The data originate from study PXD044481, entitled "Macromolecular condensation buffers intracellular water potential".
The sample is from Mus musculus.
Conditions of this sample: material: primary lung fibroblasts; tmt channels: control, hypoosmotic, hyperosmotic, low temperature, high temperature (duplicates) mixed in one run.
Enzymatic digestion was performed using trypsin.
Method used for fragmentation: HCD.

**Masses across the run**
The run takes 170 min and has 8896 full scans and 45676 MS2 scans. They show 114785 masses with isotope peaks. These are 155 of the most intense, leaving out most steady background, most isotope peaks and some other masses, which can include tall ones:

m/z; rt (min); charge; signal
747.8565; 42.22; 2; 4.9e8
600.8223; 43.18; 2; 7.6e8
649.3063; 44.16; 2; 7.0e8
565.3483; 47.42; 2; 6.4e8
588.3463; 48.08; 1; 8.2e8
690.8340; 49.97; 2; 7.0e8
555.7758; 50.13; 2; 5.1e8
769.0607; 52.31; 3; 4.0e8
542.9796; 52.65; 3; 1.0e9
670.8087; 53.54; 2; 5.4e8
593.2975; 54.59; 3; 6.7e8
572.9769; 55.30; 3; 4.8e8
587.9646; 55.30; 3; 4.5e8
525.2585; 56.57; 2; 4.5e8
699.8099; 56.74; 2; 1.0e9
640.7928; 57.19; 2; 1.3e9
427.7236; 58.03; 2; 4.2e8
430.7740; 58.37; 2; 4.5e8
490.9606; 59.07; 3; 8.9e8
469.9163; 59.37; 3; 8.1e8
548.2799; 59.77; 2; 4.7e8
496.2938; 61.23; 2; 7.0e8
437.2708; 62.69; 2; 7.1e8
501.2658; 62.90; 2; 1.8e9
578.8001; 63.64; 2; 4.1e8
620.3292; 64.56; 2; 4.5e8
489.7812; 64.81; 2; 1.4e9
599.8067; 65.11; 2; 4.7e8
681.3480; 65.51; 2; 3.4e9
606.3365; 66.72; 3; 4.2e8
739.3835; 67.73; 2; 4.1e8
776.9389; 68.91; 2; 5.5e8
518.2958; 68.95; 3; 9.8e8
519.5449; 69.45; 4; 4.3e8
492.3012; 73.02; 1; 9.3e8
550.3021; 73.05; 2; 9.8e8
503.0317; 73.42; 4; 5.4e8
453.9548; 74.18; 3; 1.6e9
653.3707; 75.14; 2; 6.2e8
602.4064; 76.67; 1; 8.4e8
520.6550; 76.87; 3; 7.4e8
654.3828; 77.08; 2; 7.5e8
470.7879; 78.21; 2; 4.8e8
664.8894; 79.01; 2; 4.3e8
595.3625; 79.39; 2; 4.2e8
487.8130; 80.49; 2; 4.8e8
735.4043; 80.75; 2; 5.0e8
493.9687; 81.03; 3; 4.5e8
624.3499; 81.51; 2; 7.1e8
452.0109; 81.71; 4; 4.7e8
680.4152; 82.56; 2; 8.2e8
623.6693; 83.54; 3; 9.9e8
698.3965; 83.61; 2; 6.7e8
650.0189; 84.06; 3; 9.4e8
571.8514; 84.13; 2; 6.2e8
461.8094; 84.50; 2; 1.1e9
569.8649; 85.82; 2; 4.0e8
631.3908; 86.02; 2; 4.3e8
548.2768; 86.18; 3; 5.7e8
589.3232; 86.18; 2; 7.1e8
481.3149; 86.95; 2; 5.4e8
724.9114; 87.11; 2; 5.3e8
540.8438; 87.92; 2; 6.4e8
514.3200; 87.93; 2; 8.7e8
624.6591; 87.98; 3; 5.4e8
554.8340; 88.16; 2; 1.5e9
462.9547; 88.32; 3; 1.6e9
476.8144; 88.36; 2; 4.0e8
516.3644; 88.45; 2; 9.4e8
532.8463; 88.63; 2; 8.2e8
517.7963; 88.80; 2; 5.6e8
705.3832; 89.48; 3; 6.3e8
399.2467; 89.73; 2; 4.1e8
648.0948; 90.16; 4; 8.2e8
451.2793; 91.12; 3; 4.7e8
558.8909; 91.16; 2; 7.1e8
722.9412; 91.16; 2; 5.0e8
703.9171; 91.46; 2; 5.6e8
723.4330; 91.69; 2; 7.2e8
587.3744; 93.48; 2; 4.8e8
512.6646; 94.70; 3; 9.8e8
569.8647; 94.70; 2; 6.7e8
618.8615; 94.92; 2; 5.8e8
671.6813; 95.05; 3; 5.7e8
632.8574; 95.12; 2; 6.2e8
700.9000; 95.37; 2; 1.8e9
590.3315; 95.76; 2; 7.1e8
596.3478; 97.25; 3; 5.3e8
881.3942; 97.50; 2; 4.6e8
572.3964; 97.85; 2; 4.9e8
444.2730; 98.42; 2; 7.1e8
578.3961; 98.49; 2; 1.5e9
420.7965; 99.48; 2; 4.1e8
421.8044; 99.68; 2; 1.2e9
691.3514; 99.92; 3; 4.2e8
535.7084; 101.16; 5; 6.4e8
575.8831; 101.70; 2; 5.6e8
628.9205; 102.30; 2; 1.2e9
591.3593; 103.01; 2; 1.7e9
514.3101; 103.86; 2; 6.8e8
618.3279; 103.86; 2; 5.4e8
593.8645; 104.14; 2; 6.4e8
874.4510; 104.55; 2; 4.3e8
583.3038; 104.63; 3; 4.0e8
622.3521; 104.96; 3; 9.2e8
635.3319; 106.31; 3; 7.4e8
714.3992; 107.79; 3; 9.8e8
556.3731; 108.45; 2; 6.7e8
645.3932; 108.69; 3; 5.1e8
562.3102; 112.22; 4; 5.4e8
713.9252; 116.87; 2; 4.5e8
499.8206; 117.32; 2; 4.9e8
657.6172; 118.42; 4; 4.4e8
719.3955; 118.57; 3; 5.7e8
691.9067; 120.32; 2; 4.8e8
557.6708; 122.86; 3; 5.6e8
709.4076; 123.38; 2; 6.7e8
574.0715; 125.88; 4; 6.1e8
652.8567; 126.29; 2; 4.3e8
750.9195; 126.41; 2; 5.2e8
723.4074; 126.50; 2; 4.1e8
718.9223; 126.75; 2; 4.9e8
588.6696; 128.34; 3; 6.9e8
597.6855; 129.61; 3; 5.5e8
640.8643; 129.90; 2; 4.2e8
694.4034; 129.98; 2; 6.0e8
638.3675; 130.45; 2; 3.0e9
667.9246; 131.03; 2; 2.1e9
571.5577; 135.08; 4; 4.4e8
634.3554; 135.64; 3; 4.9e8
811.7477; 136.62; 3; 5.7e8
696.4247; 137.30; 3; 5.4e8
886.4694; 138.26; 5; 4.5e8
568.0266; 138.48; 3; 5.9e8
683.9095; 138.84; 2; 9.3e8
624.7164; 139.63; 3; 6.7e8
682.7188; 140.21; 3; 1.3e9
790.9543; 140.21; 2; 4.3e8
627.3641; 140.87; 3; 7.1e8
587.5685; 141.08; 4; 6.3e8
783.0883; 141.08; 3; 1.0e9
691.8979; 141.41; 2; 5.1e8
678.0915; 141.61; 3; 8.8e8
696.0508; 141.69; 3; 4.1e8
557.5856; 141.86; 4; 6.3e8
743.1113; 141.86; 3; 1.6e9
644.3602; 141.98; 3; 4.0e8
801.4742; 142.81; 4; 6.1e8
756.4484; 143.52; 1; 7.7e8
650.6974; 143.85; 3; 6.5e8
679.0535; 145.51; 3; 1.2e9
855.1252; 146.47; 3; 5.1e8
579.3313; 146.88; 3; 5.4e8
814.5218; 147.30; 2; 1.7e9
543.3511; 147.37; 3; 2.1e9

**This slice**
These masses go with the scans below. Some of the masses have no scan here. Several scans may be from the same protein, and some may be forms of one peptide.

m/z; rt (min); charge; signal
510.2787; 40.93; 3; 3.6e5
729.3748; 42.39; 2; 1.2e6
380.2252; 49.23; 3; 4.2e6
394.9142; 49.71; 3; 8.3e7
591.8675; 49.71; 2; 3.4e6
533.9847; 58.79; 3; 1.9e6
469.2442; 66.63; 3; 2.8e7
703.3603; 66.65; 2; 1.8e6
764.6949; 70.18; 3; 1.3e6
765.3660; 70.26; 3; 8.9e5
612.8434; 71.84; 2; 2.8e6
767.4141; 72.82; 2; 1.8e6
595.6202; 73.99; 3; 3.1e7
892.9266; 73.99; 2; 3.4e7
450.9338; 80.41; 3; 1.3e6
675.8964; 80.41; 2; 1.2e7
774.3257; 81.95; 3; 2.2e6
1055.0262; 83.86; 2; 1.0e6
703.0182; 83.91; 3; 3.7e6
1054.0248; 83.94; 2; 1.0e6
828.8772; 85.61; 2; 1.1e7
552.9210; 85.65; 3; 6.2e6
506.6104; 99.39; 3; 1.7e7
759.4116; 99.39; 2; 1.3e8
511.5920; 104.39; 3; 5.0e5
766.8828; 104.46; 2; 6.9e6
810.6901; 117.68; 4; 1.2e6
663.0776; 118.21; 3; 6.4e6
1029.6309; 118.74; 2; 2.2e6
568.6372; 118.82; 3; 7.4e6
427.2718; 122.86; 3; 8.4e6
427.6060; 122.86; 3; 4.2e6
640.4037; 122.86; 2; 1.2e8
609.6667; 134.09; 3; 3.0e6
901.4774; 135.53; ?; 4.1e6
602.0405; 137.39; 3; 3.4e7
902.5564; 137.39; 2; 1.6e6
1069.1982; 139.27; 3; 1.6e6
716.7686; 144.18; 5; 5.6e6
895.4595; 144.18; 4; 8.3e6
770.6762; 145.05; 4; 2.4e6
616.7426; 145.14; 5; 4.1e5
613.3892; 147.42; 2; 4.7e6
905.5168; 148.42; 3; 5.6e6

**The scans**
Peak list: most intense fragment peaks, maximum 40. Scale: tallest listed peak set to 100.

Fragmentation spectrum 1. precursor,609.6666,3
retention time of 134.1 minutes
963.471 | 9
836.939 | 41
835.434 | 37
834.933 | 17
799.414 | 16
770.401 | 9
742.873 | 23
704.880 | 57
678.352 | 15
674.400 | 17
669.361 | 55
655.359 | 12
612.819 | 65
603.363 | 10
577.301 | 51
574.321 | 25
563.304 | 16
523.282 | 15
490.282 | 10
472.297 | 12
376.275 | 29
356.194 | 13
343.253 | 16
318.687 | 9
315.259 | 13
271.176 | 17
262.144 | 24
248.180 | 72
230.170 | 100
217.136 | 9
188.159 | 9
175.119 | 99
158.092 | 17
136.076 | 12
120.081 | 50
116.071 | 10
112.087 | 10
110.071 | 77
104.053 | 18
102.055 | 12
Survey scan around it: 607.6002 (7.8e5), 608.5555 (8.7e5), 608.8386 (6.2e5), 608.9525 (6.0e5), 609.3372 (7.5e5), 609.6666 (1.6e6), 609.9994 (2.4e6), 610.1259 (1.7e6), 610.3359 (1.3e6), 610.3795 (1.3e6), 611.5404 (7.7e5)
Peptide candidates:
  (tmt)-LEYFEEALALMLR, very low
Peak labels:
cleaved tag 230.170
y(1) 175.119
imm F 120.081
y(12)++ 742.873
imm M 104.053
y(2)-NH3 271.176
y(1)-NH3 158.092
b(1) 343.253
y(9)++ 523.282
y(11)++ 678.352
a(1) 315.259
imm E 102.055
imm Y 136.076
b(2) 472.297
imm R-NH3 112.087
y(5) 603.363

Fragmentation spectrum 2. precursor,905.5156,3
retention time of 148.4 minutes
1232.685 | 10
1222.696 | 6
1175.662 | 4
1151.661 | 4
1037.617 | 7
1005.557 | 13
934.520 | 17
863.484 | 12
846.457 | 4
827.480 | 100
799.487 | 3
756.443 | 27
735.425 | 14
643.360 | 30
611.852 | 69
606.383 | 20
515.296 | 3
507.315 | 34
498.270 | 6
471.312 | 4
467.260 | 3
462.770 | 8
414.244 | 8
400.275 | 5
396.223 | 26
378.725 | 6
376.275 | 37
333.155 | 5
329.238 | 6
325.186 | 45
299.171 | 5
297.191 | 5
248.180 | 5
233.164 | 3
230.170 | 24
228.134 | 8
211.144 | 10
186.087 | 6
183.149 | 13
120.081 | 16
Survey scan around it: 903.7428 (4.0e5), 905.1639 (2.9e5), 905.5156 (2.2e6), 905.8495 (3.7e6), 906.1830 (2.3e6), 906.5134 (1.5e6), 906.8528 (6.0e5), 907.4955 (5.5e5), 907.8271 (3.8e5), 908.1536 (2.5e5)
Peptide candidates:
  (tmt)-VAAGDLAPINAFIGGLAAQEVMK(tmt), very high
Peak labels:
b(7) 827.480
internal PIN 325.186
y(1) 376.275
y(2) 507.315
b(5) 643.360
b(6) 756.443
internal APIN 396.223
cleaved tag 230.170
y(3) 606.383
y(6) 934.520
imm F 120.081
y(4) 735.425
internal PI-CO 183.149
y(7) 1005.557
y(5) 863.484
y(10) 1232.685
internal PI 211.144
internal IN 228.134
b(9) 1037.617
internal NA 186.087
b(1) 329.238
b(11) 1222.696
b(2) 400.275
internal INA 299.171
internal NAF 333.155
b(3) 471.312
y(5)-NH3 846.457
y(9) 1175.662
b(10) 1151.661
a(7) 799.487

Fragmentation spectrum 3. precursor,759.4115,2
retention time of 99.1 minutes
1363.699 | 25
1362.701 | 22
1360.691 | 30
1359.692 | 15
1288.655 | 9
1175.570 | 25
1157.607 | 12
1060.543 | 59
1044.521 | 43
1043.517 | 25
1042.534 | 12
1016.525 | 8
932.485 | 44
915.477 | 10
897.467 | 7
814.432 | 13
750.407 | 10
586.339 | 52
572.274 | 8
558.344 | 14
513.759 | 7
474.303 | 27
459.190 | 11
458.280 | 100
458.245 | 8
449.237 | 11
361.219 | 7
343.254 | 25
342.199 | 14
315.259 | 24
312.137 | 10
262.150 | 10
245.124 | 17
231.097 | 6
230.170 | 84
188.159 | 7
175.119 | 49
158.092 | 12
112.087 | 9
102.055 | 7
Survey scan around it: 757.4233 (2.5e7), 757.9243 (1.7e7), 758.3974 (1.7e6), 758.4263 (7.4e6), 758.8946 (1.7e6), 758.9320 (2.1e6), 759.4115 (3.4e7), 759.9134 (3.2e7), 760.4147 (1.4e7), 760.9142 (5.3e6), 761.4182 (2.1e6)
Peptide candidates:
  (tmt)-LDQPMTEIVSR, very high
Peak labels:
b(2) 458.280
cleaved tag 230.170
y(9) 1060.543
b(3) 586.339
y(1) 175.119
y(8) 932.485
b(7) 1044.521
y(4) 474.303
y(10) 1175.570
y(9)-NH3 1043.517
b(1) 343.254
a(1) 315.259
y(2)-NH3 245.124
internal EIV 342.199
a(3) 558.344
b(5) 814.432
y(9)-H2O 1042.534
b(8) 1157.607
y(1)-NH3 158.092
internal PMTE 459.190
b(6) 915.477
y(2) 262.150
prec-H2O++ 750.407
imm R-NH3 112.087
a(7) 1016.525
internal PMTEI 572.274
b(6)-H2O 897.467
y(3) 361.219
imm E 102.055
internal TE 231.097

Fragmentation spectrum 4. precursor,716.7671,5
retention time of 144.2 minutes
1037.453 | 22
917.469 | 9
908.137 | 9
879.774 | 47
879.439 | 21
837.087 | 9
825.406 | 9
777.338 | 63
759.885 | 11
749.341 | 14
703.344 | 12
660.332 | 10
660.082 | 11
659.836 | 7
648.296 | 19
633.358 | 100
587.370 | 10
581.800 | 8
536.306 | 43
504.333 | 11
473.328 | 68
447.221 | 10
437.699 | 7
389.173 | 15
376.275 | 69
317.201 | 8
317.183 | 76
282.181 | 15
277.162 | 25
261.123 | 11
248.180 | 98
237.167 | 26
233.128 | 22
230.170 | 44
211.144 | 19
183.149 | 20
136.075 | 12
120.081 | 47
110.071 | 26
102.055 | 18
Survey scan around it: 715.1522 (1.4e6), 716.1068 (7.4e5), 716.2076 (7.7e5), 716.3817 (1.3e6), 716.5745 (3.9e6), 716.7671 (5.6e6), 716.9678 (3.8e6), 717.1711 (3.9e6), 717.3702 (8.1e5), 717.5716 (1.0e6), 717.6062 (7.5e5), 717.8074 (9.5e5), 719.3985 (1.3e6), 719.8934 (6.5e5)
Peptide candidates:
  (tmt)-GC(cam)SNEPYFGSLTALVC(cam)QHSITPLALPC(cam)K(tmt) picked at isotope +1, low
  (tmt)-GC(cam)SNEPYFGSLTALVC(cam)Q(deam)HSITPLALPC(cam)K(tmt), very low
Peak labels (first sequence):
y(3) 633.358
y(3)++ 317.183
y(1) 376.275
b(5) 777.338
imm F 120.081
cleaved tag 230.170
y(2) 536.306
imm H 110.071
internal PY-CO 233.128
b(7) 1037.453
internal PL-CO 183.149
internal PL 211.144
b(4) 648.296
imm E 102.055
internal PLA 282.181
a(5) 749.341
imm Y 136.075
internal PY 261.123
b(2) 447.221

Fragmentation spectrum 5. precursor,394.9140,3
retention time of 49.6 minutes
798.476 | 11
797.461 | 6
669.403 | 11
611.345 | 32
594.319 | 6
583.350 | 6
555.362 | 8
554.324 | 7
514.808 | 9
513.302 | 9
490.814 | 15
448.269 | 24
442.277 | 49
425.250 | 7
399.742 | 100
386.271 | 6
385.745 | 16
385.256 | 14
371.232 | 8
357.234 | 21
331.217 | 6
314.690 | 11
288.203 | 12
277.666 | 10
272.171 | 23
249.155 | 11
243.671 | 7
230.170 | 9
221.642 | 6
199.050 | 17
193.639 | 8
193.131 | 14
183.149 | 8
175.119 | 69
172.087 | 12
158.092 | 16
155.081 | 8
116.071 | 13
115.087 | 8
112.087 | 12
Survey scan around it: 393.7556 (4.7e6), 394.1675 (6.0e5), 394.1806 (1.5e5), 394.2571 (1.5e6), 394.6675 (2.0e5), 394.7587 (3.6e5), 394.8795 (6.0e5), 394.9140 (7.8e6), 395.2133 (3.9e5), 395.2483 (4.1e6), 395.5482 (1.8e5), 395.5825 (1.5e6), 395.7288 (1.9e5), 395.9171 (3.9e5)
Peptide candidates:
  (tmt)-RQGGLGPIR, very high
Peak labels:
b(6)++ 399.742
y(1) 175.119
y(4) 442.277
b(4)-NH3 611.345
b(7)++ 448.269
y(1)-NH3 158.092
y(3) 385.256
y(3)++ 193.131
imm R-NH3 112.087
y(2) 288.203
y(7) 669.403
b(2)-NH3++ 249.155
b(4)++ 314.690
b(6) 798.476
b(3)-NH3++ 277.666
cleaved tag 230.170
internal GP 155.081
b(1)++ 193.639
y(5) 555.362
b(5)++ 371.232
b(3)-NH3 554.324
y(4)-NH3 425.250
b(1) 386.271
y(8) 797.461
y(4)++ 221.642

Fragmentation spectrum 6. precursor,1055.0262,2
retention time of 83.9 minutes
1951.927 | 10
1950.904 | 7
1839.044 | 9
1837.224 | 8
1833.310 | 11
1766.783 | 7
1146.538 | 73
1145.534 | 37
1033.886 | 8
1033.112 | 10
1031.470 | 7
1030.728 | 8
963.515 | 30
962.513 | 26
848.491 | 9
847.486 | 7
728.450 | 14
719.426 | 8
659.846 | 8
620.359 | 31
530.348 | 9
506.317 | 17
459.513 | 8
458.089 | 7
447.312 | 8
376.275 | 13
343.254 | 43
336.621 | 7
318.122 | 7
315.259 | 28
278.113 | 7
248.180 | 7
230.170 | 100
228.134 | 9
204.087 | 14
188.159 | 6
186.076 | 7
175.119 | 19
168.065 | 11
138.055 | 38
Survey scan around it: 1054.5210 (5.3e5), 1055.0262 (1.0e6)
Peptide candidates:
  (tmt)-LYNVQDPETQQNLC(cam)R picked at isotope +2, very high
Peak labels:
cleaved tag 230.170
y(9) iso1 1146.538
b(1) 343.254
y(9) 1145.534
b(3) 620.359
b(6) iso1 963.515
a(1) 315.259
b(6) 962.513
y(1) 175.119
b(2) 506.317
b(5) iso1 848.491
b(4) 719.426
b(5) 847.486
y(2)-NH3 318.122

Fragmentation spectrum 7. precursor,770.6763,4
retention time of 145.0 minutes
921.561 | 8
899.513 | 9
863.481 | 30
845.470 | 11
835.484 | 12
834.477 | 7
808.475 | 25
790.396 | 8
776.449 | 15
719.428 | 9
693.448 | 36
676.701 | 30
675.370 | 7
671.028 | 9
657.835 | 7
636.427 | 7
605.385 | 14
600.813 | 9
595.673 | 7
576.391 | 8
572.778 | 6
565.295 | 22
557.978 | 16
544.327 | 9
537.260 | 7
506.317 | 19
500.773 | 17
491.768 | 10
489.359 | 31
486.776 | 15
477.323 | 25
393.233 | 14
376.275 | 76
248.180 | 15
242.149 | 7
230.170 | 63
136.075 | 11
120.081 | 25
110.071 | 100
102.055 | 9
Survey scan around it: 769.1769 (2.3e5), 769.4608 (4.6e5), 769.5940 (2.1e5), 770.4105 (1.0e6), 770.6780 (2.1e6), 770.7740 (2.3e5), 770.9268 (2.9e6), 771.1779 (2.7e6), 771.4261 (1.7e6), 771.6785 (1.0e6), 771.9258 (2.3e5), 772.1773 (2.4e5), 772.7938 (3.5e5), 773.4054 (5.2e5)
Peptide candidates:
  (tmt)-YIVNGSHEANK(tmt)LQDMLDGFIK(tmt), very high
Peak labels:
imm H 110.071
y(1) 376.275
cleaved tag 230.170
y(4) 693.448
y(2) 489.359
b(14)+++ 676.701
b(6) 863.481
imm F 120.081
y(5) 808.475
b(8)++ 565.295
b(2) 506.317
b(7)++ 500.773
b(11)+++ 557.978
b(5) 776.449
b(3) 605.385
b(1) 393.233
a(6) 835.484
imm Y 136.075
b(6)-H2O 845.470
b(7)-H2O++ 491.768
b(4) 719.428
imm E 102.055
b(9)++ 600.813
y(6) 921.561
b(12)+++ 595.673
y(3) 636.427
internal LQ 242.149
b(10)++ 657.835

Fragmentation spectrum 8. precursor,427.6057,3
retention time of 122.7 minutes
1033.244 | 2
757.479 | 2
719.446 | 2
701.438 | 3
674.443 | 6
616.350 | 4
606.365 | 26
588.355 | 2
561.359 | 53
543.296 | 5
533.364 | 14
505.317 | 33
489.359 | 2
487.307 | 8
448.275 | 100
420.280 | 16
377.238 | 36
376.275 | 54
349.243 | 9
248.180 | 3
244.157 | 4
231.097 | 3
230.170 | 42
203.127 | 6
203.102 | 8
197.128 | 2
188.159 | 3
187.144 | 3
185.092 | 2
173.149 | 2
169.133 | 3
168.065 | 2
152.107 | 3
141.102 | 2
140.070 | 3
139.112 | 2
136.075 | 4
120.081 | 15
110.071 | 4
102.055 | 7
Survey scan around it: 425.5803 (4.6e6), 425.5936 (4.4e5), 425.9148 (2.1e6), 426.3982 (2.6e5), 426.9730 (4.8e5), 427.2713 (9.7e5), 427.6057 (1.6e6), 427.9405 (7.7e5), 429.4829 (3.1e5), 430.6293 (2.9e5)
Peptide candidates:
  (tmt)-FAILTEK(tmt) picked at isotope +1, very high
Peak labels:
b(2) 448.275
y(1) 376.275
b(3) 561.359
cleaved tag 230.170
b(1) 377.238
y(2) 505.317
y(3) 606.365
a(2) 420.280
imm F 120.081
a(3) 533.364
a(1) 349.243
y(2)-H2O 487.307
internal TE-CO 203.102
imm E 102.055
b(4) 674.443
y(2)-H2O++ 244.157
y(4)-H2O 701.438
internal TE 231.097
y(3)-H2O 588.355
b(5)-H2O 757.479
y(4) 719.446

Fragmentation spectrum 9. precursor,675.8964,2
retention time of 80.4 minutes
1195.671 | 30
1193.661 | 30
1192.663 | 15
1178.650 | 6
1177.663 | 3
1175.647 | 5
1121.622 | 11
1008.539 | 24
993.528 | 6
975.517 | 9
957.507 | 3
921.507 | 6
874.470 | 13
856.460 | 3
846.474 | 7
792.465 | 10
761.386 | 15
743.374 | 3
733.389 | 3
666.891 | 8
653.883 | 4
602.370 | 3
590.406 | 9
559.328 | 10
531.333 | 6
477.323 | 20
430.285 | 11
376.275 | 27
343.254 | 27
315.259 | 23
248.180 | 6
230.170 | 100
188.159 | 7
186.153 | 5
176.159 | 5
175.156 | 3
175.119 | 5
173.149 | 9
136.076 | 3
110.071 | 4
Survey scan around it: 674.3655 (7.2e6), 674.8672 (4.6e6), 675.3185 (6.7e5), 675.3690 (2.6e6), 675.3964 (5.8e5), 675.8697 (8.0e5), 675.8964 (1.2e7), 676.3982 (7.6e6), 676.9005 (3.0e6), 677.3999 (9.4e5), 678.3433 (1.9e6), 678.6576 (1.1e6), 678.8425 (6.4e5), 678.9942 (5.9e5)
Peptide candidates:
  (tmt)-LSEDSLTK(tmt), very high
Peak labels:
cleaved tag 230.170
y(1) 376.275
b(1) 343.254
y(7) 1008.539
a(1) 315.259
y(2) 477.323
b(5) 761.386
b(6) 874.470
b(2) 430.285
b(3) 559.328
y(5) 792.465
b(7) 975.517
y(3) 590.406
prec-H2O++ 666.891
a(6) 846.474
a(3) 531.333
y(6) 921.507
b(5)-H2O 743.374
b(7)-H2O 957.507
b(6)-H2O 856.460
a(5) 733.389

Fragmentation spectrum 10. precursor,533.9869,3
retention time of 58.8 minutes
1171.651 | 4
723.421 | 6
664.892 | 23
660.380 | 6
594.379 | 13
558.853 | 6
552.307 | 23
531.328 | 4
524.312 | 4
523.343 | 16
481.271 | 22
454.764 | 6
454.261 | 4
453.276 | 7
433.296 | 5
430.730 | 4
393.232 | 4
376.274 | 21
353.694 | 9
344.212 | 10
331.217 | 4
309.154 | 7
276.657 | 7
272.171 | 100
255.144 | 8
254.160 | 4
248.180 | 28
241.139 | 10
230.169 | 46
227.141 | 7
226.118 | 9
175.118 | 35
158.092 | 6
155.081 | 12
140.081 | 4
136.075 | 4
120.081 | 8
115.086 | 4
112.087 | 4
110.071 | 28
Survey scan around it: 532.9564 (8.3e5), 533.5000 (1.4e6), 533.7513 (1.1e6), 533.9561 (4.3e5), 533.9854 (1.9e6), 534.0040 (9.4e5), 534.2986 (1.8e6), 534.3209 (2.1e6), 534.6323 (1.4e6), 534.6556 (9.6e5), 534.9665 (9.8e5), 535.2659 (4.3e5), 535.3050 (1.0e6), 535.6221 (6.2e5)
Peptide candidates:
  (tmt)-TTVEVK(tmt)PDPR, very high
Peak labels:
y(2) 272.171
cleaved tag 230.169
y(1) 175.118
b(8)++ 664.892
y(2)-NH3 255.144
b(6)++ 558.853
b(4) 660.380
y(1)-NH3 158.092
y(2)-H2O 254.160
b(1) 331.217
imm R-NH3 112.087
b(3) 531.328

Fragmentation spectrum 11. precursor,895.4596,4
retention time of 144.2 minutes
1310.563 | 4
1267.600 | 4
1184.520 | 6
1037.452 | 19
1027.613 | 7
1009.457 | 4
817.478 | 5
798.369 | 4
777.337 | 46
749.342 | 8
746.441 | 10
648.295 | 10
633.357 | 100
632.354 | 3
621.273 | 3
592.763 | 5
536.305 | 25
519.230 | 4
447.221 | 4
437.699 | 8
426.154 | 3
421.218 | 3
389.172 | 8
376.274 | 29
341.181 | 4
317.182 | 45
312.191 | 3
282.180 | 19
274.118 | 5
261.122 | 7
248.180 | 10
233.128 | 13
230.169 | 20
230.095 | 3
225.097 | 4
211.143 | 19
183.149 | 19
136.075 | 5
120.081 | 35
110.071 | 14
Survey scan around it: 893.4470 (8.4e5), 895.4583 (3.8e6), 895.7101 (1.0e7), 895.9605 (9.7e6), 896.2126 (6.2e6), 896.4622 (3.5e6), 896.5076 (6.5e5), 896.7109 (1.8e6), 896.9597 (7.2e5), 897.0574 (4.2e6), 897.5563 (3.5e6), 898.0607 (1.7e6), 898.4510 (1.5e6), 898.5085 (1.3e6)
Peptide candidates:
  (tmt)-GC(cam)SNEPYFGSLTALVC(cam)QHSITPLALPC(cam)K(tmt), high
Peak labels:
y(3) 633.357
b(5) 777.337
y(3)++ 317.182
imm F 120.081
y(1) 376.274
y(2) 536.305
cleaved tag 230.169
internal PL 211.143
internal PLA 282.180
b(7) 1037.452
internal PL-CO 183.149
imm H 110.071
internal PY-CO 233.128
b(4) 648.295
y(4) 746.441
a(5) 749.342
y(7) 1027.613
internal PY 261.122
b(8) 1184.520
y(5) 817.478
imm Y 136.075
a(7) 1009.457
internal HS 225.097
b(2) 447.221
b(10)-H2O 1310.563
b(21)-H2O++ 1267.600
internal ITP 312.191
internal C(cam)QH 426.154

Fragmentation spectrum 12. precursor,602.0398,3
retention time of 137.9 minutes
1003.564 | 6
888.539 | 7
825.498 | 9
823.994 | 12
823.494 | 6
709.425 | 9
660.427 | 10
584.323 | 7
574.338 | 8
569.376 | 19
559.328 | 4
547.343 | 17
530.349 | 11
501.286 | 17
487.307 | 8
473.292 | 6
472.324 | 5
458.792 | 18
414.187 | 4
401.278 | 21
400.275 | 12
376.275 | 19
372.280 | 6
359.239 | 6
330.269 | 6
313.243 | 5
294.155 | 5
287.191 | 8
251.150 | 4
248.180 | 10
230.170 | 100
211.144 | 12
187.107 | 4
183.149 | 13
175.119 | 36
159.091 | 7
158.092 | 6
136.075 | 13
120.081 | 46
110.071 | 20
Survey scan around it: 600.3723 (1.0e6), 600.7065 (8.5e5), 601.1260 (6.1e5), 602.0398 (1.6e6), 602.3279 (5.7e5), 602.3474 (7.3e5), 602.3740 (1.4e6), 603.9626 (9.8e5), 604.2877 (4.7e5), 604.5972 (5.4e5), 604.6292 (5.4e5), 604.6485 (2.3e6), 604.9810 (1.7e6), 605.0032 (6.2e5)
Peptide candidates:
  (tmt)-GLFIIDDK(tmt)GVLR, very high
Peak labels:
cleaved tag 230.170
imm F 120.081
y(1) 175.119
y(5)++ 401.278
y(6)++ 458.792
b(3) 547.343
b(2) 400.275
b(4) 660.427
b(9)++ 709.425
b(1) 287.191
b(6) 888.539
b(7) 1003.564
y(1)-NH3 158.092
a(2) 372.280

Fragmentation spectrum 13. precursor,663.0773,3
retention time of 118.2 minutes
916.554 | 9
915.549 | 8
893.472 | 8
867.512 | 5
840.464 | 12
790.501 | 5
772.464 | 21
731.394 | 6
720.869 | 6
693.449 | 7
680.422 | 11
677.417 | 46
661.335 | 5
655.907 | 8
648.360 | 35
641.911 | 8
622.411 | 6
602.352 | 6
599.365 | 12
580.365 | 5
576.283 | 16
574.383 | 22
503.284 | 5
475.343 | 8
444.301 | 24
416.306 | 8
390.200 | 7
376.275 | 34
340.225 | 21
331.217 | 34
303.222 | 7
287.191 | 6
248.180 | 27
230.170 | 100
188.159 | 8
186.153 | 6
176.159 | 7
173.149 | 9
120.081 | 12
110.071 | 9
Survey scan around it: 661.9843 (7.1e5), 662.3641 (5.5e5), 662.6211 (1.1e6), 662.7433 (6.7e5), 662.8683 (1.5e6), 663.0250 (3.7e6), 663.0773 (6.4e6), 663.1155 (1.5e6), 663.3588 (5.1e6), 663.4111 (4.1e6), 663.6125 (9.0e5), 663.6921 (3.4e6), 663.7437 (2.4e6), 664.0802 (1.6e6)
Peptide candidates:
  (tmt)-TLPSPDK(tmt)LPGFK(tmt), very high
Peak labels:
cleaved tag 230.170
y(4) 677.417
y(1) 376.275
b(1) 331.217
b(2) 444.301
y(6)++ 574.383
y(10)++ 772.464
b(7)++ 599.365
imm F 120.081
b(6) 840.464
y(8)++ 680.422
a(2) 416.306
b(8)++ 655.907
a(1) 303.222
internal PSPDK(tmt)L 867.512
y(5) 790.501
y(3) 580.365

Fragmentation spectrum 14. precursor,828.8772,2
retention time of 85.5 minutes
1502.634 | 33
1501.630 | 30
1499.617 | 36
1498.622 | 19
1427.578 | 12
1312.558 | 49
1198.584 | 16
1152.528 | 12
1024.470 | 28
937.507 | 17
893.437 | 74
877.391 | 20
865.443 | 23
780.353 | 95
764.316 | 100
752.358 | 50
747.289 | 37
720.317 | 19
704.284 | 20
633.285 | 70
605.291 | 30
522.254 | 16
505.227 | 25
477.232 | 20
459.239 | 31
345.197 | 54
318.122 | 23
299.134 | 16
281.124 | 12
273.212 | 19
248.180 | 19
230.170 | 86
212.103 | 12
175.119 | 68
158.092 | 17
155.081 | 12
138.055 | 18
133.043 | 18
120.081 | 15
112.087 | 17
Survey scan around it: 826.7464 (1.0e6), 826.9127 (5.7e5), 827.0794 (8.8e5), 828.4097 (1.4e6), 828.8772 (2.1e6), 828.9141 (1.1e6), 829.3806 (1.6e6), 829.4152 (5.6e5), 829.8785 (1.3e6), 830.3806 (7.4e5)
Peptide candidates:
  (tmt)-DC(cam)QFLPGGSMC(cam)R, very high
Peak labels:
y(7) 764.316
b(4) 780.353
cleaved tag 230.170
b(5) 893.437
b(3) 633.285
y(1) 175.119
b(1) 345.197
a(4) 752.358
y(11) 1312.558
y(7)-NH3 747.289
a(3) 605.291
y(9) 1024.470
b(2) 505.227
a(5) 865.443
y(2)-NH3 318.122
a(2) 477.232
imm C(cam) 133.043
imm R-NH3 112.087
y(1)-NH3 158.092
internal PGGS 299.134
imm F 120.081
internal PGG 212.103
y(10) 1152.528
internal PG 155.081

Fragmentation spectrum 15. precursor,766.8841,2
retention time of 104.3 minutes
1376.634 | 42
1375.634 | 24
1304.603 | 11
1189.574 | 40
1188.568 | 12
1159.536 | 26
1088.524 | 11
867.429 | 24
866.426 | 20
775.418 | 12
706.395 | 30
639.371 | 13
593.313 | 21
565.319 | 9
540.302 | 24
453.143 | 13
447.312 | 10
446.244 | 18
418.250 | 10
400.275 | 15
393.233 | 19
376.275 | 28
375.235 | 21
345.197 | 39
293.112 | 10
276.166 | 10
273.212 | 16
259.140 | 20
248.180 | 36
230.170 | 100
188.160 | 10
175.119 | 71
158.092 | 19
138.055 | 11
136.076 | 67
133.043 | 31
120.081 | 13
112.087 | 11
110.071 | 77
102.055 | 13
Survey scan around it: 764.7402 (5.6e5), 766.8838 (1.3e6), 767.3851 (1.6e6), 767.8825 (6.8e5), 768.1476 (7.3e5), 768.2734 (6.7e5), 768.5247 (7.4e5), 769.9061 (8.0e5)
Peptide candidates:
  (tmt)-DTFLC(cam)YEVTR, very high
Peak labels:
cleaved tag 230.170
y(1) 175.119
imm Y 136.076
b(1) 345.197
imm C(cam) 133.043
b(4) 706.395
y(3) 375.235
b(3) 593.313
b(5) 866.426
y(2)-NH3 259.140
y(1)-NH3 158.092
b(2) 446.244
imm F 120.081
internal C(cam)YE 453.143
imm E 102.055
y(9) 1188.568
imm R-NH3 112.087
a(2) 418.250
y(2) 276.166
a(3) 565.319

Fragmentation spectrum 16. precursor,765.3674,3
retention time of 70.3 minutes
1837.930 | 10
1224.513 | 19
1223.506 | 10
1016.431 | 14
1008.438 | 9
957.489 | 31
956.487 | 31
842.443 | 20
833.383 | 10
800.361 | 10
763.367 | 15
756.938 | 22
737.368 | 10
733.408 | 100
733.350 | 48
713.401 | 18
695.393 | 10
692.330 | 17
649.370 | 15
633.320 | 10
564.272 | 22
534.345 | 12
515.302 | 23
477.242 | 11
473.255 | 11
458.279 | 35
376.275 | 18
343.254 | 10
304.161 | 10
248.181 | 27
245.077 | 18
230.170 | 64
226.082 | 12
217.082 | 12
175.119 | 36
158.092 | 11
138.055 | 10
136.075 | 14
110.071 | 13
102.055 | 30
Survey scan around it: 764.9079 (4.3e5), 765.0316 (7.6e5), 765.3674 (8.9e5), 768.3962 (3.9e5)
Peptide candidates:
  (tmt)-LDGPTENISEDEAQSSSQR picked at isotope +2, very high
Peak labels:
cleaved tag 230.170
y(1) 175.119
b(2) 458.279
b(7) iso1 957.489
b(7) 956.487
imm E 102.055
b(3) 515.302
y(5) 564.272
b(6) 842.443
y(11) iso1 1224.513
b(5) 713.401
y(6) 692.330
y(7) 763.367
y(4) 477.242
y(1)-NH3 158.092
y(11) 1223.506
b(5)-H2O 695.393
b(1) 343.254

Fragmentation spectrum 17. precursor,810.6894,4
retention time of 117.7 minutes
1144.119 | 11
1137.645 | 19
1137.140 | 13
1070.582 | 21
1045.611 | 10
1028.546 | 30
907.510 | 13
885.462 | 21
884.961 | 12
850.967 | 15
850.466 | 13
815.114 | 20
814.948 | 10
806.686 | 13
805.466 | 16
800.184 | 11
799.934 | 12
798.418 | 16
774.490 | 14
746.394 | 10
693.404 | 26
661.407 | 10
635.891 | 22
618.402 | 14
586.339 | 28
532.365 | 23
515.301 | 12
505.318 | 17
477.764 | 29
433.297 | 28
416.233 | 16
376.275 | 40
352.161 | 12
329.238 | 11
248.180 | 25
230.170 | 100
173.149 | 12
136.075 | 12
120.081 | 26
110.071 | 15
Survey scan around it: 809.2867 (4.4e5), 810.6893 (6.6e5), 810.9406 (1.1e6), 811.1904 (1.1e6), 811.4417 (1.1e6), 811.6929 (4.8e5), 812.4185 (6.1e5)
Peptide candidates:
  (tmt)-GEVAPDRFPTLAGNNPVRDTELEVGK(tmt), high
Peak labels:
cleaved tag 230.170
y(1) 376.275
b(7)++ 477.764
b(4) 586.339
y(2) 433.297
imm F 120.081
y(3) 532.365
b(15)++ iso1 885.462
b(6) 798.418
b(2) 416.233
y(13)++ iso1 850.967
y(5) 774.490
y(13)++ 850.466
b(15)++ 884.961
b(3) 515.301
y(4) 661.407

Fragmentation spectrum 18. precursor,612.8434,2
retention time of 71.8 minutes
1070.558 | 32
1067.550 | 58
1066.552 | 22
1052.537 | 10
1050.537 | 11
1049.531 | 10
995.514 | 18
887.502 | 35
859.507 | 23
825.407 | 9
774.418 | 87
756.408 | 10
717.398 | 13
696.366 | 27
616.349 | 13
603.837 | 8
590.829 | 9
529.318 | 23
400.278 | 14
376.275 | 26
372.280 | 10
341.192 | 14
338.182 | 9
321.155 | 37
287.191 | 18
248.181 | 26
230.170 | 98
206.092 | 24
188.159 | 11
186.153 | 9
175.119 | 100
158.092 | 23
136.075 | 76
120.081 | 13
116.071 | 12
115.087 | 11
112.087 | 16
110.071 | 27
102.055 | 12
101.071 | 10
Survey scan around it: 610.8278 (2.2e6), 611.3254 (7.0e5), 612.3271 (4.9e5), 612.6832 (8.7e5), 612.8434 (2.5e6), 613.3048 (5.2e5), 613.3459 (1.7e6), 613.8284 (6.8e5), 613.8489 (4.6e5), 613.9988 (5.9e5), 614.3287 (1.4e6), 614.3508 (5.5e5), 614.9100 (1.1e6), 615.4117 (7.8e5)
Peptide candidates:
  (tmt)-GLESTGIYR, very high
Peak labels:
y(1) 175.119
cleaved tag 230.170
b(6) 774.418
imm Y 136.075
y(2)-NH3 321.155
b(7) 887.502
y(6) 696.366
a(7) 859.507
b(3) 529.318
y(1)-NH3 158.092
b(1) 287.191
imm R-NH3 112.087
b(2) 400.278
b(5) 717.398
b(4) 616.349
imm E 102.055
b(6)-H2O 756.408
a(2) 372.280
y(2) 338.182
y(7) 825.407
prec-H2O++ 603.837

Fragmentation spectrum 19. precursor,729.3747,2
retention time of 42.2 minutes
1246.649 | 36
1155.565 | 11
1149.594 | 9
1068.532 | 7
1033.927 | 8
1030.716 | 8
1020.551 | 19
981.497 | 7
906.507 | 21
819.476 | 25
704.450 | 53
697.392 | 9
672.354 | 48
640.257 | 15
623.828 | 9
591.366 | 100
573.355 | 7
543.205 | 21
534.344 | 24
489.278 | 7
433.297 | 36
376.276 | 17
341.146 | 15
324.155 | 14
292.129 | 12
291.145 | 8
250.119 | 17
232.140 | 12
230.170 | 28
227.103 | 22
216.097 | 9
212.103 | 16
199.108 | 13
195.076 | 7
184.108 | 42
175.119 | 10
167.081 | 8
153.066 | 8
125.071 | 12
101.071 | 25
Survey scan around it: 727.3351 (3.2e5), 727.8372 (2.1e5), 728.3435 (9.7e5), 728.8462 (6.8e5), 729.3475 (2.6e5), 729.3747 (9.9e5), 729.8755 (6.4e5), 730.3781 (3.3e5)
Peptide candidates:
  NPPENSDIGTGK(tmt), very high
Peak labels:
y(4) 591.366
y(5) 704.450
y(11)++ 672.354
a(2) 184.108
y(10) 1246.649
y(2) 433.297
cleaved tag 230.170
y(6) 819.476
y(3) 534.344
internal PE 227.103
internal PENSD 543.205
y(7) 906.507
y(8) 1020.551
y(1) 376.276
b(2) 212.103
internal PEN 341.146
internal PPENSD 640.257
internal PPE 324.155
internal PE-CO 199.108
b(3)-NH3 292.129
y(9) 1149.594
y(10)++ 623.828
internal GTG 216.097
b(3)-H2O 291.145
b(2)-NH3 195.076
y(4)-H2O 573.355

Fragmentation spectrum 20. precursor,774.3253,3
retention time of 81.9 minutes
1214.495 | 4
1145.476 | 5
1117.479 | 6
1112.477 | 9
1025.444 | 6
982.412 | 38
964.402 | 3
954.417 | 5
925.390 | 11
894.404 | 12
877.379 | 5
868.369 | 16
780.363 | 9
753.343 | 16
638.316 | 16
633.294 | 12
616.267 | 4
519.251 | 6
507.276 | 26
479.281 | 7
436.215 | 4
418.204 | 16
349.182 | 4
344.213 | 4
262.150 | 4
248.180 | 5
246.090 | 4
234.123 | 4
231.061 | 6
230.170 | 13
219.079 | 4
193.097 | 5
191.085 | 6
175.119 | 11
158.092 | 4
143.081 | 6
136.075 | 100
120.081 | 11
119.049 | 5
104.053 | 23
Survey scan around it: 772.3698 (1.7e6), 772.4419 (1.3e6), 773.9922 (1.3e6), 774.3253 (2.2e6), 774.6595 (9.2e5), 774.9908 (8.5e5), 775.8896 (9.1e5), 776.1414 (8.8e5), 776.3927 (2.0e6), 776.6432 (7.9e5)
Peptide candidates:
  (tmt)-GGYMDDGGYSM(ox)NFNMSSSR, low
  (tmt)-GGYMDDGGYSMNFNM(ox)SSSR, very low
Peak labels (first sequence):
imm Y 136.075
b(8) 982.412
b(3) 507.276
imm M 104.053
b(4) 638.316
b(5) 753.343
y(4)-H2O 418.204
b(6) 868.369
cleaved tag 230.170
imm F 120.081
b(7) 925.390
y(1) 175.119
y(10)-CH4SO 1112.477
a(3) 479.281
internal MS-CO 191.085
y(9)-CH4SO 1025.444
internal DD 231.061
a(9) 1117.479
a(8) 954.417
b(9) 1145.476
b(10)-H2O 1214.495
y(4) 436.215
b(2) 344.213
y(2) 262.150
y(1)-NH3 158.092
y(3) 349.182
internal NM 246.090
internal MS 219.079
b(8)-H2O 964.402

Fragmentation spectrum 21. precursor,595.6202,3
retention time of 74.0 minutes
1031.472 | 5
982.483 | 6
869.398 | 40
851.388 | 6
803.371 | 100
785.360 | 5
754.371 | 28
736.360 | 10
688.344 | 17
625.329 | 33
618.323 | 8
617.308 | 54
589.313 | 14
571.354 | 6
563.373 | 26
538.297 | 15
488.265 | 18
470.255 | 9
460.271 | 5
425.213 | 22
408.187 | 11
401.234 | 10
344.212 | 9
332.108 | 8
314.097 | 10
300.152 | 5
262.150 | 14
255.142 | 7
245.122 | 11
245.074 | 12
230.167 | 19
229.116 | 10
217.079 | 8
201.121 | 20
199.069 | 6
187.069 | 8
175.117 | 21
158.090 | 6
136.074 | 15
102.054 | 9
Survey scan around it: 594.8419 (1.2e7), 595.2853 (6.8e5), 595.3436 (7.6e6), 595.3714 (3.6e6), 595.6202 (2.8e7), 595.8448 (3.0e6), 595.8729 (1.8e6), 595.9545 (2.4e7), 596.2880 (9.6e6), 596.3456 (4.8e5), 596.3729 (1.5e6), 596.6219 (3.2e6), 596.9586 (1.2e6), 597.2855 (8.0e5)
Peptide candidates:
  (tmt)-NGSEADIDESLYSR, very high
Peak labels:
b(6) 803.371
b(4) 617.308
y(7) 869.398
y(5) 625.329
y(6) 754.371
y(3) 425.213
y(1) 175.117
internal SL 201.121
cleaved tag 230.167
b(3) 488.265
b(5) 688.344
imm Y 136.074
y(4) 538.297
a(4) 589.313
y(2) 262.150
internal DE 245.074
y(2)-NH3 245.122
y(3)-NH3 408.187
internal DI 229.116
b(2) 401.234
internal DES-H2O 314.097
y(6)-H2O 736.360
b(3)-H2O 470.255
imm E 102.054
b(1) 344.212
internal SE 217.079
internal AD 187.069
internal DES 332.108
y(1)-NH3 158.090
y(7)-H2O 851.388
internal SE-H2O 199.069
y(8) 982.483
a(3) 460.271
internal ADI 300.152
b(6)-H2O 785.360

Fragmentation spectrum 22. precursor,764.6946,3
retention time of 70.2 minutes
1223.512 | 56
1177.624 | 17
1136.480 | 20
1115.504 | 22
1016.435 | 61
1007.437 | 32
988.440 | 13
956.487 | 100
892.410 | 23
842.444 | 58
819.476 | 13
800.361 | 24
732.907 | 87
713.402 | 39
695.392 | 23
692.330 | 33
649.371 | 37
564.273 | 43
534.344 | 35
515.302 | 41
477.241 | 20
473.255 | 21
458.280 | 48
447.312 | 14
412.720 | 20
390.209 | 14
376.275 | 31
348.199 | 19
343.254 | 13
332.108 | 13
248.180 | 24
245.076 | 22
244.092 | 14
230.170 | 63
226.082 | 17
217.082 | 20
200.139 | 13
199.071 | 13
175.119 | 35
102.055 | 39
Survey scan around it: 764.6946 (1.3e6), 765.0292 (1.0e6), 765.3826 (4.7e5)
Peptide candidates:
  (tmt)-LDGPTENISEDEAQSSSQR, very high
Peak labels:
b(7) 956.487
cleaved tag 230.170
b(6) 842.444
y(11) 1223.512
b(2) 458.280
y(5) 564.273
b(3) 515.302
imm E 102.055
b(5) 713.402
y(1) 175.119
y(6) 692.330
y(9) 1007.437
y(8) 892.410
b(5)-H2O 695.392
internal ED 245.076
y(4) 477.241
y(10) 1136.480
internal SE 217.082
internal EN-H2O 226.082
y(3) 390.209
internal EN 244.092
b(1) 343.254
internal SE-H2O 199.071
internal SED 332.108

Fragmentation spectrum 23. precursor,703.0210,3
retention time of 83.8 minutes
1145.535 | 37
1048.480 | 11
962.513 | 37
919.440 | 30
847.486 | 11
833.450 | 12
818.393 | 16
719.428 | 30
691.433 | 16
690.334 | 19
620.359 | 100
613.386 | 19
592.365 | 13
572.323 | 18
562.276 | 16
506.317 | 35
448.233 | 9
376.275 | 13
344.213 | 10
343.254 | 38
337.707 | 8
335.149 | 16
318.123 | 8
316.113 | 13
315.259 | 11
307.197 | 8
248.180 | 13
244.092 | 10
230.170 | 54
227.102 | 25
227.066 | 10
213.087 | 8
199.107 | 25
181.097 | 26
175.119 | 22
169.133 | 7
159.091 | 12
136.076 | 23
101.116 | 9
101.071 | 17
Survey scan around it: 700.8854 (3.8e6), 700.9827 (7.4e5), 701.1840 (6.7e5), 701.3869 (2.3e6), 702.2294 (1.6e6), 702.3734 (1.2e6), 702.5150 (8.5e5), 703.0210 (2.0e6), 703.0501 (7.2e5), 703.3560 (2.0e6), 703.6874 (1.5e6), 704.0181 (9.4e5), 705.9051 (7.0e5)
Peptide candidates:
  (tmt)-LYNVQDPETQQNLC(cam)R, very high
Peak labels:
b(3) 620.359
cleaved tag 230.170
b(1) 343.254
y(9) 1145.535
b(6) 962.513
b(2) 506.317
y(7) 919.440
b(4) 719.428
internal PE 227.102
internal PE-CO 199.107
imm Y 136.076
y(1) 175.119
y(5) 690.334
imm Q 101.071
a(4) 691.433
y(6) 818.393
y(4) 562.276
y(2) 335.149
a(3) 592.365
b(5) 847.486
y(8) 1048.480
a(1) 315.259
internal QD 244.092
y(3) 448.233
internal DP 213.087
y(2)-NH3 318.123

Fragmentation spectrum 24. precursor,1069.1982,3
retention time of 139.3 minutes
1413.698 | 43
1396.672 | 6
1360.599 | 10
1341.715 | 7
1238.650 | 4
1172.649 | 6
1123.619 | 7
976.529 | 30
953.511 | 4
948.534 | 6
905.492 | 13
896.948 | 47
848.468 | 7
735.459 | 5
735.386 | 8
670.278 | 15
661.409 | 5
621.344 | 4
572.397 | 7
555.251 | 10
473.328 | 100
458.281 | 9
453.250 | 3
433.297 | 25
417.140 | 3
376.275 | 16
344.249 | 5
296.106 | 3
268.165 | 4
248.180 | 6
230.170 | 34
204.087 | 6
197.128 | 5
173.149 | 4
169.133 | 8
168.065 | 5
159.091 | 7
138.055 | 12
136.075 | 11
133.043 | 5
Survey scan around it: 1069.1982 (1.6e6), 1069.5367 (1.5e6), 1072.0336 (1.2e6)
Peptide candidates:
  (tmt)-RGFGFVEFEDPRDADDAVYELDGK(tmt), high
Peak labels:
y(14)++ 896.948
b(10) 1413.698
cleaved tag 230.170
y(2) 433.297
y(1) 376.275
internal PRDADD 670.278
imm Y 136.075
internal PRDAD 555.251
y(8) 1123.619
b(10)-NH3 1396.672
y(4) 661.409
y(9) 1238.650
y(6) 953.511

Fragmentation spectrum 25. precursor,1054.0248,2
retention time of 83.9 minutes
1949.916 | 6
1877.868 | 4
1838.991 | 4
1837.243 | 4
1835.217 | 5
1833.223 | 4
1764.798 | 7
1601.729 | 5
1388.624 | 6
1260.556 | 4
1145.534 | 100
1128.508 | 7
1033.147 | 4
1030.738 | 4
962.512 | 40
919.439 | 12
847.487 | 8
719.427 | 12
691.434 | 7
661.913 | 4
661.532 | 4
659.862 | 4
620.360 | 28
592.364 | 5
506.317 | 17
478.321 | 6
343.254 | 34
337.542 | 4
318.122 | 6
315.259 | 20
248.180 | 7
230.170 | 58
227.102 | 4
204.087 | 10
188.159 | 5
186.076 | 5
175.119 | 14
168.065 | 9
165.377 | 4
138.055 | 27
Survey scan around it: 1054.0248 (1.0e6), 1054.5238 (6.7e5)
Same neutral mass as scan 23, at another charge and at about the same time. Recurring here: that scan's b(2), b(3), b(4), b(5), b(6), y(1), y(7) and y(9).
Peptide candidates:
  (tmt)-LYNVQDPETQQNLC(cam)R, very high
Peak labels:
y(9) 1145.534
cleaved tag 230.170
b(6) 962.512
b(1) 343.254
b(3) 620.360
a(1) 315.259
b(2) 506.317
y(1) 175.119
y(7) 919.439
b(4) 719.427
b(5) 847.487
a(4) 691.434
y(9)-NH3 1128.508
y(14) 1764.798
y(2)-NH3 318.122
y(11) 1388.624
a(2) 478.321
y(13) 1601.729
a(3) 592.364
y(10) 1260.556
internal PE 227.102

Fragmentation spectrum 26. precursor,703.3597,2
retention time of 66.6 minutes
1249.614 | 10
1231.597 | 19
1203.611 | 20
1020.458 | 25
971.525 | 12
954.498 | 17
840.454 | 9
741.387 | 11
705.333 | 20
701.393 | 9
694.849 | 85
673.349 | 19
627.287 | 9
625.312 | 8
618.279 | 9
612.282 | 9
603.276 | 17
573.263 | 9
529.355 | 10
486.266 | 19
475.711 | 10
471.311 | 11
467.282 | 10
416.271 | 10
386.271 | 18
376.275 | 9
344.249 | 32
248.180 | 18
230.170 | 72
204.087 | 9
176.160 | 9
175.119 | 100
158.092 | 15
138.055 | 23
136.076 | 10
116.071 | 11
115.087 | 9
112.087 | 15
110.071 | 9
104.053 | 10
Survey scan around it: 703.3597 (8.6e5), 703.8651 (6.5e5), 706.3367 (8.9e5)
Peptide candidates:
  (tmt)-RWEGVNMER, high
Peak labels:
y(1) 175.119
prec-NH3++ 694.849
cleaved tag 230.170
y(8) 1020.458
y(6) 705.333
a(8) 1203.611
b(6)++ 486.266
b(8) 1231.597
b(1) 386.271
b(6)-NH3 954.498
y(1)-NH3 158.092
imm R-NH3 112.087
b(6) 971.525
b(4)-NH3 741.387
imm M 104.053
b(3) 701.393
b(5)-NH3 840.454

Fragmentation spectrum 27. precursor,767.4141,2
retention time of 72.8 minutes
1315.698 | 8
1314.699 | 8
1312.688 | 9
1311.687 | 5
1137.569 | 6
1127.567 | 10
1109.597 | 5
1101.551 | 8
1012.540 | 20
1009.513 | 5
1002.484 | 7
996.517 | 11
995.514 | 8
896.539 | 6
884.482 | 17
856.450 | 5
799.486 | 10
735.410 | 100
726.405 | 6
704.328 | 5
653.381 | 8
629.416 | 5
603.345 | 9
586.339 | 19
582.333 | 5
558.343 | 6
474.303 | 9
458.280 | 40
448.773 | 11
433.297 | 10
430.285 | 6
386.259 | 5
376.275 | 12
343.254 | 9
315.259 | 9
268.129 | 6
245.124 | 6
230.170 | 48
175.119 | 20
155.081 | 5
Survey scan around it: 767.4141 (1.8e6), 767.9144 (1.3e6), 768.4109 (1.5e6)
Relative to scan 3, the neutral mass is about 16.01 Da heavier. Recurring here: that scan's b(1), b(2), b(3), y(1) and y(4).
Peptide candidates:
  (tmt)-LDQPM(ox)TEIVSR, high
Peak labels:
prec-CH4SO++ 735.410
cleaved tag 230.170
b(2) 458.280
y(1) 175.119
y(9)-CH4SO 1012.540
b(3) 586.339
y(8)-CH4SO 884.482
b(7)-CH4SO 996.517
y(10)-CH4SO 1127.567
y(4) 474.303
b(1) 343.254
y(5) 603.345
a(1) 315.259
y(2)-NH3 245.124
a(3) 558.343
a(2) 430.285
b(8)-CH4SO 1109.597

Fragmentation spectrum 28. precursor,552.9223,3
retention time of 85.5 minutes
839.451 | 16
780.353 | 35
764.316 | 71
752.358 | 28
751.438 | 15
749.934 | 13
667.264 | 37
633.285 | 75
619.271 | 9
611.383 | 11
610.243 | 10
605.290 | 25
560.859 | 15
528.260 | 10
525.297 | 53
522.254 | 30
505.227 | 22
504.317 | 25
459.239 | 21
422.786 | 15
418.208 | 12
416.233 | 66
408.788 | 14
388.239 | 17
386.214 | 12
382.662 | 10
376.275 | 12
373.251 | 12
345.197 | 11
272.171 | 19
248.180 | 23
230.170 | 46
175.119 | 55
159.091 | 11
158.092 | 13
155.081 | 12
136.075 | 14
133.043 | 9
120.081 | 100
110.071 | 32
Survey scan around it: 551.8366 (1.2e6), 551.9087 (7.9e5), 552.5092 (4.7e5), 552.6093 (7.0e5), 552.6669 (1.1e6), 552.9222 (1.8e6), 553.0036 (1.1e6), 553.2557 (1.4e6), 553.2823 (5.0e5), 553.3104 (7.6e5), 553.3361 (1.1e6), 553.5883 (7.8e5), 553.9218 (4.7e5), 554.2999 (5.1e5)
Same neutral mass as scan 14, at another charge and at about the same time. Recurring here: that scan's b(1), b(2), b(3), b(4), y(1) and y(7).
Peptide candidates:
  (tmt)-DC(cam)QFLPGGSMC(cam)R, very high
Peak labels:
imm F 120.081
b(3) 633.285
y(7) 764.316
y(1) 175.119
cleaved tag 230.170
y(6) 667.264
b(4) 780.353
a(4) 752.358
a(3) 605.290
b(2) 505.227
y(1)-NH3 158.092
internal PG 155.081
b(1) 345.197
y(7)++ 382.662
y(5) 610.243
imm C(cam) 133.043

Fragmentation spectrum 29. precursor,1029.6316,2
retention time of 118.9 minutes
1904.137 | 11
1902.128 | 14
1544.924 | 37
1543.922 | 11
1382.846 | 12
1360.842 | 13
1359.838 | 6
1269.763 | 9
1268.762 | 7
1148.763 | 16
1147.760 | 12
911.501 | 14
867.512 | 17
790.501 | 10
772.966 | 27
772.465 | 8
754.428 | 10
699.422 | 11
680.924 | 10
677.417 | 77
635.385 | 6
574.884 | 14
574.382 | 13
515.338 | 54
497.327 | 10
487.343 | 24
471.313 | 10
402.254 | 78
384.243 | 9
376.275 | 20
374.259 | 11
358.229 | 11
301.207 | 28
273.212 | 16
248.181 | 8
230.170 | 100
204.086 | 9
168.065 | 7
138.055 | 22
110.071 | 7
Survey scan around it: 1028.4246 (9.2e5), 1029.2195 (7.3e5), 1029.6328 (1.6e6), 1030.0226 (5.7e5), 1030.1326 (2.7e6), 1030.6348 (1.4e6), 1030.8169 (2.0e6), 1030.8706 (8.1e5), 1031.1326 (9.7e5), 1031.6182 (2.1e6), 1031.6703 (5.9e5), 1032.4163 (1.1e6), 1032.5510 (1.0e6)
Against scan 13, the neutral mass is about 71.04 Da heavier. Recurring here: scan 13's y(1), y(4), y(5), y(6)++ and y(10)++. Shifted by that mass: that scan's b(1) to 402.254 (b(2) here), b(2) to 515.338 (b(3) here), b(6) to 911.501 (b(7) here).
Peptide candidates:
  (tmt)-ATLPSPDK(tmt)LPGFK(tmt), very high
Peak labels:
cleaved tag 230.170
b(2) 402.254
y(4) 677.417
b(3) 515.338
b(1) 301.207
a(3) 487.343
y(1) 376.275
internal PSPDK(tmt)L 867.512
y(6) iso1 1148.763
a(1) 273.212
y(6)++ iso1 574.884
b(7) 911.501
y(6)++ 574.382
y(6) 1147.760
a(2) 374.259
y(10) 1543.922
b(5) 699.422
b(3)-H2O 497.327
y(5) 790.501
internal PSPDK(tmt) 754.428
b(2)-H2O 384.243
b(8) iso1 1269.763
y(10)++ 772.465
b(8) 1268.762
y(8) 1359.838

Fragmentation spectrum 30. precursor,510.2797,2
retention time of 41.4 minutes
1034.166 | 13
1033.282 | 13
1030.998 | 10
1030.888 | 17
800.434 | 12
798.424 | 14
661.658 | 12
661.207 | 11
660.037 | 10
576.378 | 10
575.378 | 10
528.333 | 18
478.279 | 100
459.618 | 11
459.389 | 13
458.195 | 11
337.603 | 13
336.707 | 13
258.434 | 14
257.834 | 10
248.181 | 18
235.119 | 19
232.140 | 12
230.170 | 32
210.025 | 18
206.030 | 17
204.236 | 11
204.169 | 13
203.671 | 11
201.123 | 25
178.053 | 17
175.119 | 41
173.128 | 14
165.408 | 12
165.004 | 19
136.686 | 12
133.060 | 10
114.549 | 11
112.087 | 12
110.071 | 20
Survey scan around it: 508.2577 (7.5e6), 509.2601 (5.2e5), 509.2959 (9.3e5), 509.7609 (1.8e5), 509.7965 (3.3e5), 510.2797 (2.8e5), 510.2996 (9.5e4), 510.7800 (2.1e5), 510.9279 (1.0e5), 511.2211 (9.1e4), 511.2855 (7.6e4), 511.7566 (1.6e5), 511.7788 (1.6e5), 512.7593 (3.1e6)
Peptide candidates: unidentified

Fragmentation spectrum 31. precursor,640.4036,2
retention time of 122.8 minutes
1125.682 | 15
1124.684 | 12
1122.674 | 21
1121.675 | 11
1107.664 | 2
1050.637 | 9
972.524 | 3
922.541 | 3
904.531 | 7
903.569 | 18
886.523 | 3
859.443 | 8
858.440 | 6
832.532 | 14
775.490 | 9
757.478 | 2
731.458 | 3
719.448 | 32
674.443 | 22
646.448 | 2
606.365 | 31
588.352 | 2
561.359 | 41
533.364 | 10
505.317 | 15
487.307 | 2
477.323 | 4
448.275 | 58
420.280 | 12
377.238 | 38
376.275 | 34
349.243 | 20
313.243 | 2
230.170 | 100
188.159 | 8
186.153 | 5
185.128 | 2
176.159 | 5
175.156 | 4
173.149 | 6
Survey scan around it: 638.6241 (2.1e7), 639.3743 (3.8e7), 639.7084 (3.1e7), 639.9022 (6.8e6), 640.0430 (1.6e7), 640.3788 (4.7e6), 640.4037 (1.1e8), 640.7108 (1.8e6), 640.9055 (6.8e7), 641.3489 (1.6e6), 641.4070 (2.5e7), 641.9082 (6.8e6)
Peptide candidates:
  (tmt)-FAILTEK(tmt), very high
Peak labels:
cleaved tag 230.170
b(2) 448.275
b(3) 561.359
b(1) 377.238
y(1) 376.275
y(4) 719.448
y(3) 606.365
b(4) 674.443
a(1) 349.243
y(6) 903.569
y(2) 505.317
y(5) 832.532
a(2) 420.280
a(3) 533.364
b(5) 775.490
b(6) 904.531
b(6)-H2O 886.523
internal AI 185.128
b(5)-H2O 757.478
a(4) 646.448
y(2)-H2O 487.307
y(3)-H2O 588.352

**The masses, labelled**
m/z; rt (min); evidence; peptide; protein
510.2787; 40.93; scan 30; unknown; -
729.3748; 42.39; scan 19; NPPENSDIGTGK(tmt); Eif5
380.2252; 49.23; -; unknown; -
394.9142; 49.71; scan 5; (tmt)-RQGGLGPIR; Prdx4
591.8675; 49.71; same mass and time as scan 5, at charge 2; (tmt)-RQGGLGPIR; Prdx4
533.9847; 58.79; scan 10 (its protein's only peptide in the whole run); (tmt)-TTVEVK(tmt)PDPR; Kiaa0319l (rests on one peptide)
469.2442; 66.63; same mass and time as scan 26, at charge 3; (tmt)-RWEGVNMER; Etfdh
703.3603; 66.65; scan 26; (tmt)-RWEGVNMER; Etfdh
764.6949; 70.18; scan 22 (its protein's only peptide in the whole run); (tmt)-LDGPTENISEDEAQSSSQR; Larp1b (rests on one peptide)
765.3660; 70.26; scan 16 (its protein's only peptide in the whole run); (tmt)-LDGPTENISEDEAQSSSQR picked at isotope +2; Larp1b (rests on one peptide)
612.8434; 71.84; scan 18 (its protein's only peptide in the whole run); (tmt)-GLESTGIYR; Arhgap23 (rests on one peptide)
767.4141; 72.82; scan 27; (tmt)-LDQPM(ox)TEIVSR; Uba1
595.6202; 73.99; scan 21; (tmt)-NGSEADIDESLYSR; Uba1
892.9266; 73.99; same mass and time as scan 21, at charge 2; (tmt)-NGSEADIDESLYSR; Uba1
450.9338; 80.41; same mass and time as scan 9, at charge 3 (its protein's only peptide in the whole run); (tmt)-LSEDSLTK(tmt); Stk3 (rests on one peptide)
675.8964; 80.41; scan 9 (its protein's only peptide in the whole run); (tmt)-LSEDSLTK(tmt); Stk3 (rests on one peptide)
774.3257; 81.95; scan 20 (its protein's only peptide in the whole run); (tmt)-GGYMDDGGYSM(ox)NFNMSSSR (site uncertain); Rbmxl1 (rests on one peptide)
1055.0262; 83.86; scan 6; (tmt)-LYNVQDPETQQNLC(cam)R picked at isotope +2; Apobec3
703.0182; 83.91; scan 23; (tmt)-LYNVQDPETQQNLC(cam)R; Apobec3
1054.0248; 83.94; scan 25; (tmt)-LYNVQDPETQQNLC(cam)R; Apobec3
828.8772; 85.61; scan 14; (tmt)-DC(cam)QFLPGGSMC(cam)R; Adam9
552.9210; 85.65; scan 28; (tmt)-DC(cam)QFLPGGSMC(cam)R; Adam9
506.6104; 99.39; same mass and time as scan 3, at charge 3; (tmt)-LDQPMTEIVSR; Uba1
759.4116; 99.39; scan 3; (tmt)-LDQPMTEIVSR; Uba1
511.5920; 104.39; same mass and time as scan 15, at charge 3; (tmt)-DTFLC(cam)YEVTR; Apobec3
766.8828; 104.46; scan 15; (tmt)-DTFLC(cam)YEVTR; Apobec3
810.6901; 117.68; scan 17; (tmt)-GEVAPDRFPTLAGNNPVRDTELEVGK(tmt); Poc5
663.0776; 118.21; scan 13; (tmt)-TLPSPDK(tmt)LPGFK(tmt); Uba1
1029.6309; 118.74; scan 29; (tmt)-ATLPSPDK(tmt)LPGFK(tmt); Uba1
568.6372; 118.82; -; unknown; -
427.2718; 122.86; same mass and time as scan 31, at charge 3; (tmt)-FAILTEK(tmt); Etfdh
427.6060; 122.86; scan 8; (tmt)-FAILTEK(tmt) picked at isotope +1; Etfdh
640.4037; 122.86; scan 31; (tmt)-FAILTEK(tmt); Etfdh
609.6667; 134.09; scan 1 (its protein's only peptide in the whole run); (tmt)-LEYFEEALALMLR (only a guess); Acot6, if the peptide is right (rests on one peptide)
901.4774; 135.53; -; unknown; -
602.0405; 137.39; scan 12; (tmt)-GLFIIDDK(tmt)GVLR; Prdx4
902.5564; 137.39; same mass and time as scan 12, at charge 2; (tmt)-GLFIIDDK(tmt)GVLR; Prdx4
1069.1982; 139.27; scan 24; (tmt)-RGFGFVEFEDPRDADDAVYELDGK(tmt); Srsf5
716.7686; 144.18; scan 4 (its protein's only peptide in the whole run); (tmt)-GC(cam)SNEPYFGSLTALVC(cam)QHSITPLALPC(cam)K(tmt) picked at isotope +1 (uncertain); Tns3 (rests on one peptide)
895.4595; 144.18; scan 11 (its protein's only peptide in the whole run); (tmt)-GC(cam)SNEPYFGSLTALVC(cam)QHSITPLALPC(cam)K(tmt); Tns3 (rests on one peptide)
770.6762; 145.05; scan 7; (tmt)-YIVNGSHEANK(tmt)LQDMLDGFIK(tmt); Eif5
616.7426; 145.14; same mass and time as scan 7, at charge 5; (tmt)-YIVNGSHEANK(tmt)LQDMLDGFIK(tmt); Eif5
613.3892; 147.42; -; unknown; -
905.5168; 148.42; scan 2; (tmt)-VAAGDLAPINAFIGGLAAQEVMK(tmt); Uba1

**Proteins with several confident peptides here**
- Scans 2, 3, 13, 21, 27 and 29: 5 peptides of Ubiquitin-like modifier-activating enzyme 1 (Uba1, Q02053). These scans cover residues 44-57, 389-411, 831-843 and 1011-1021 of its 1058 residues.
- Scans 5 and 12: 2 peptides of Peroxiredoxin-4 (Prdx4, O08807). These scans cover residues 168-176 and 204-215 of its 274 residues.
- Scans 6, 15, 23 and 25: 2 peptides of DNA dC->dU-editing enzyme APOBEC-3 (Apobec3, Q99J72). These scans cover residues 52-61 and 142-156 of its 440 residues.
- Scans 7 and 19: 2 peptides of Eukaryotic translation initiation factor 5 (Eif5, P59325). These scans cover residues 74-94 and 144-155 of its 429 residues.
- Scans 8, 26 and 31: 2 peptides of Electron transfer flavoprotein-ubiquinone oxidoreductase, mitochondrial (Etfdh, Q921G7). These scans cover residues 55-63 and 146-152 of its 616 residues.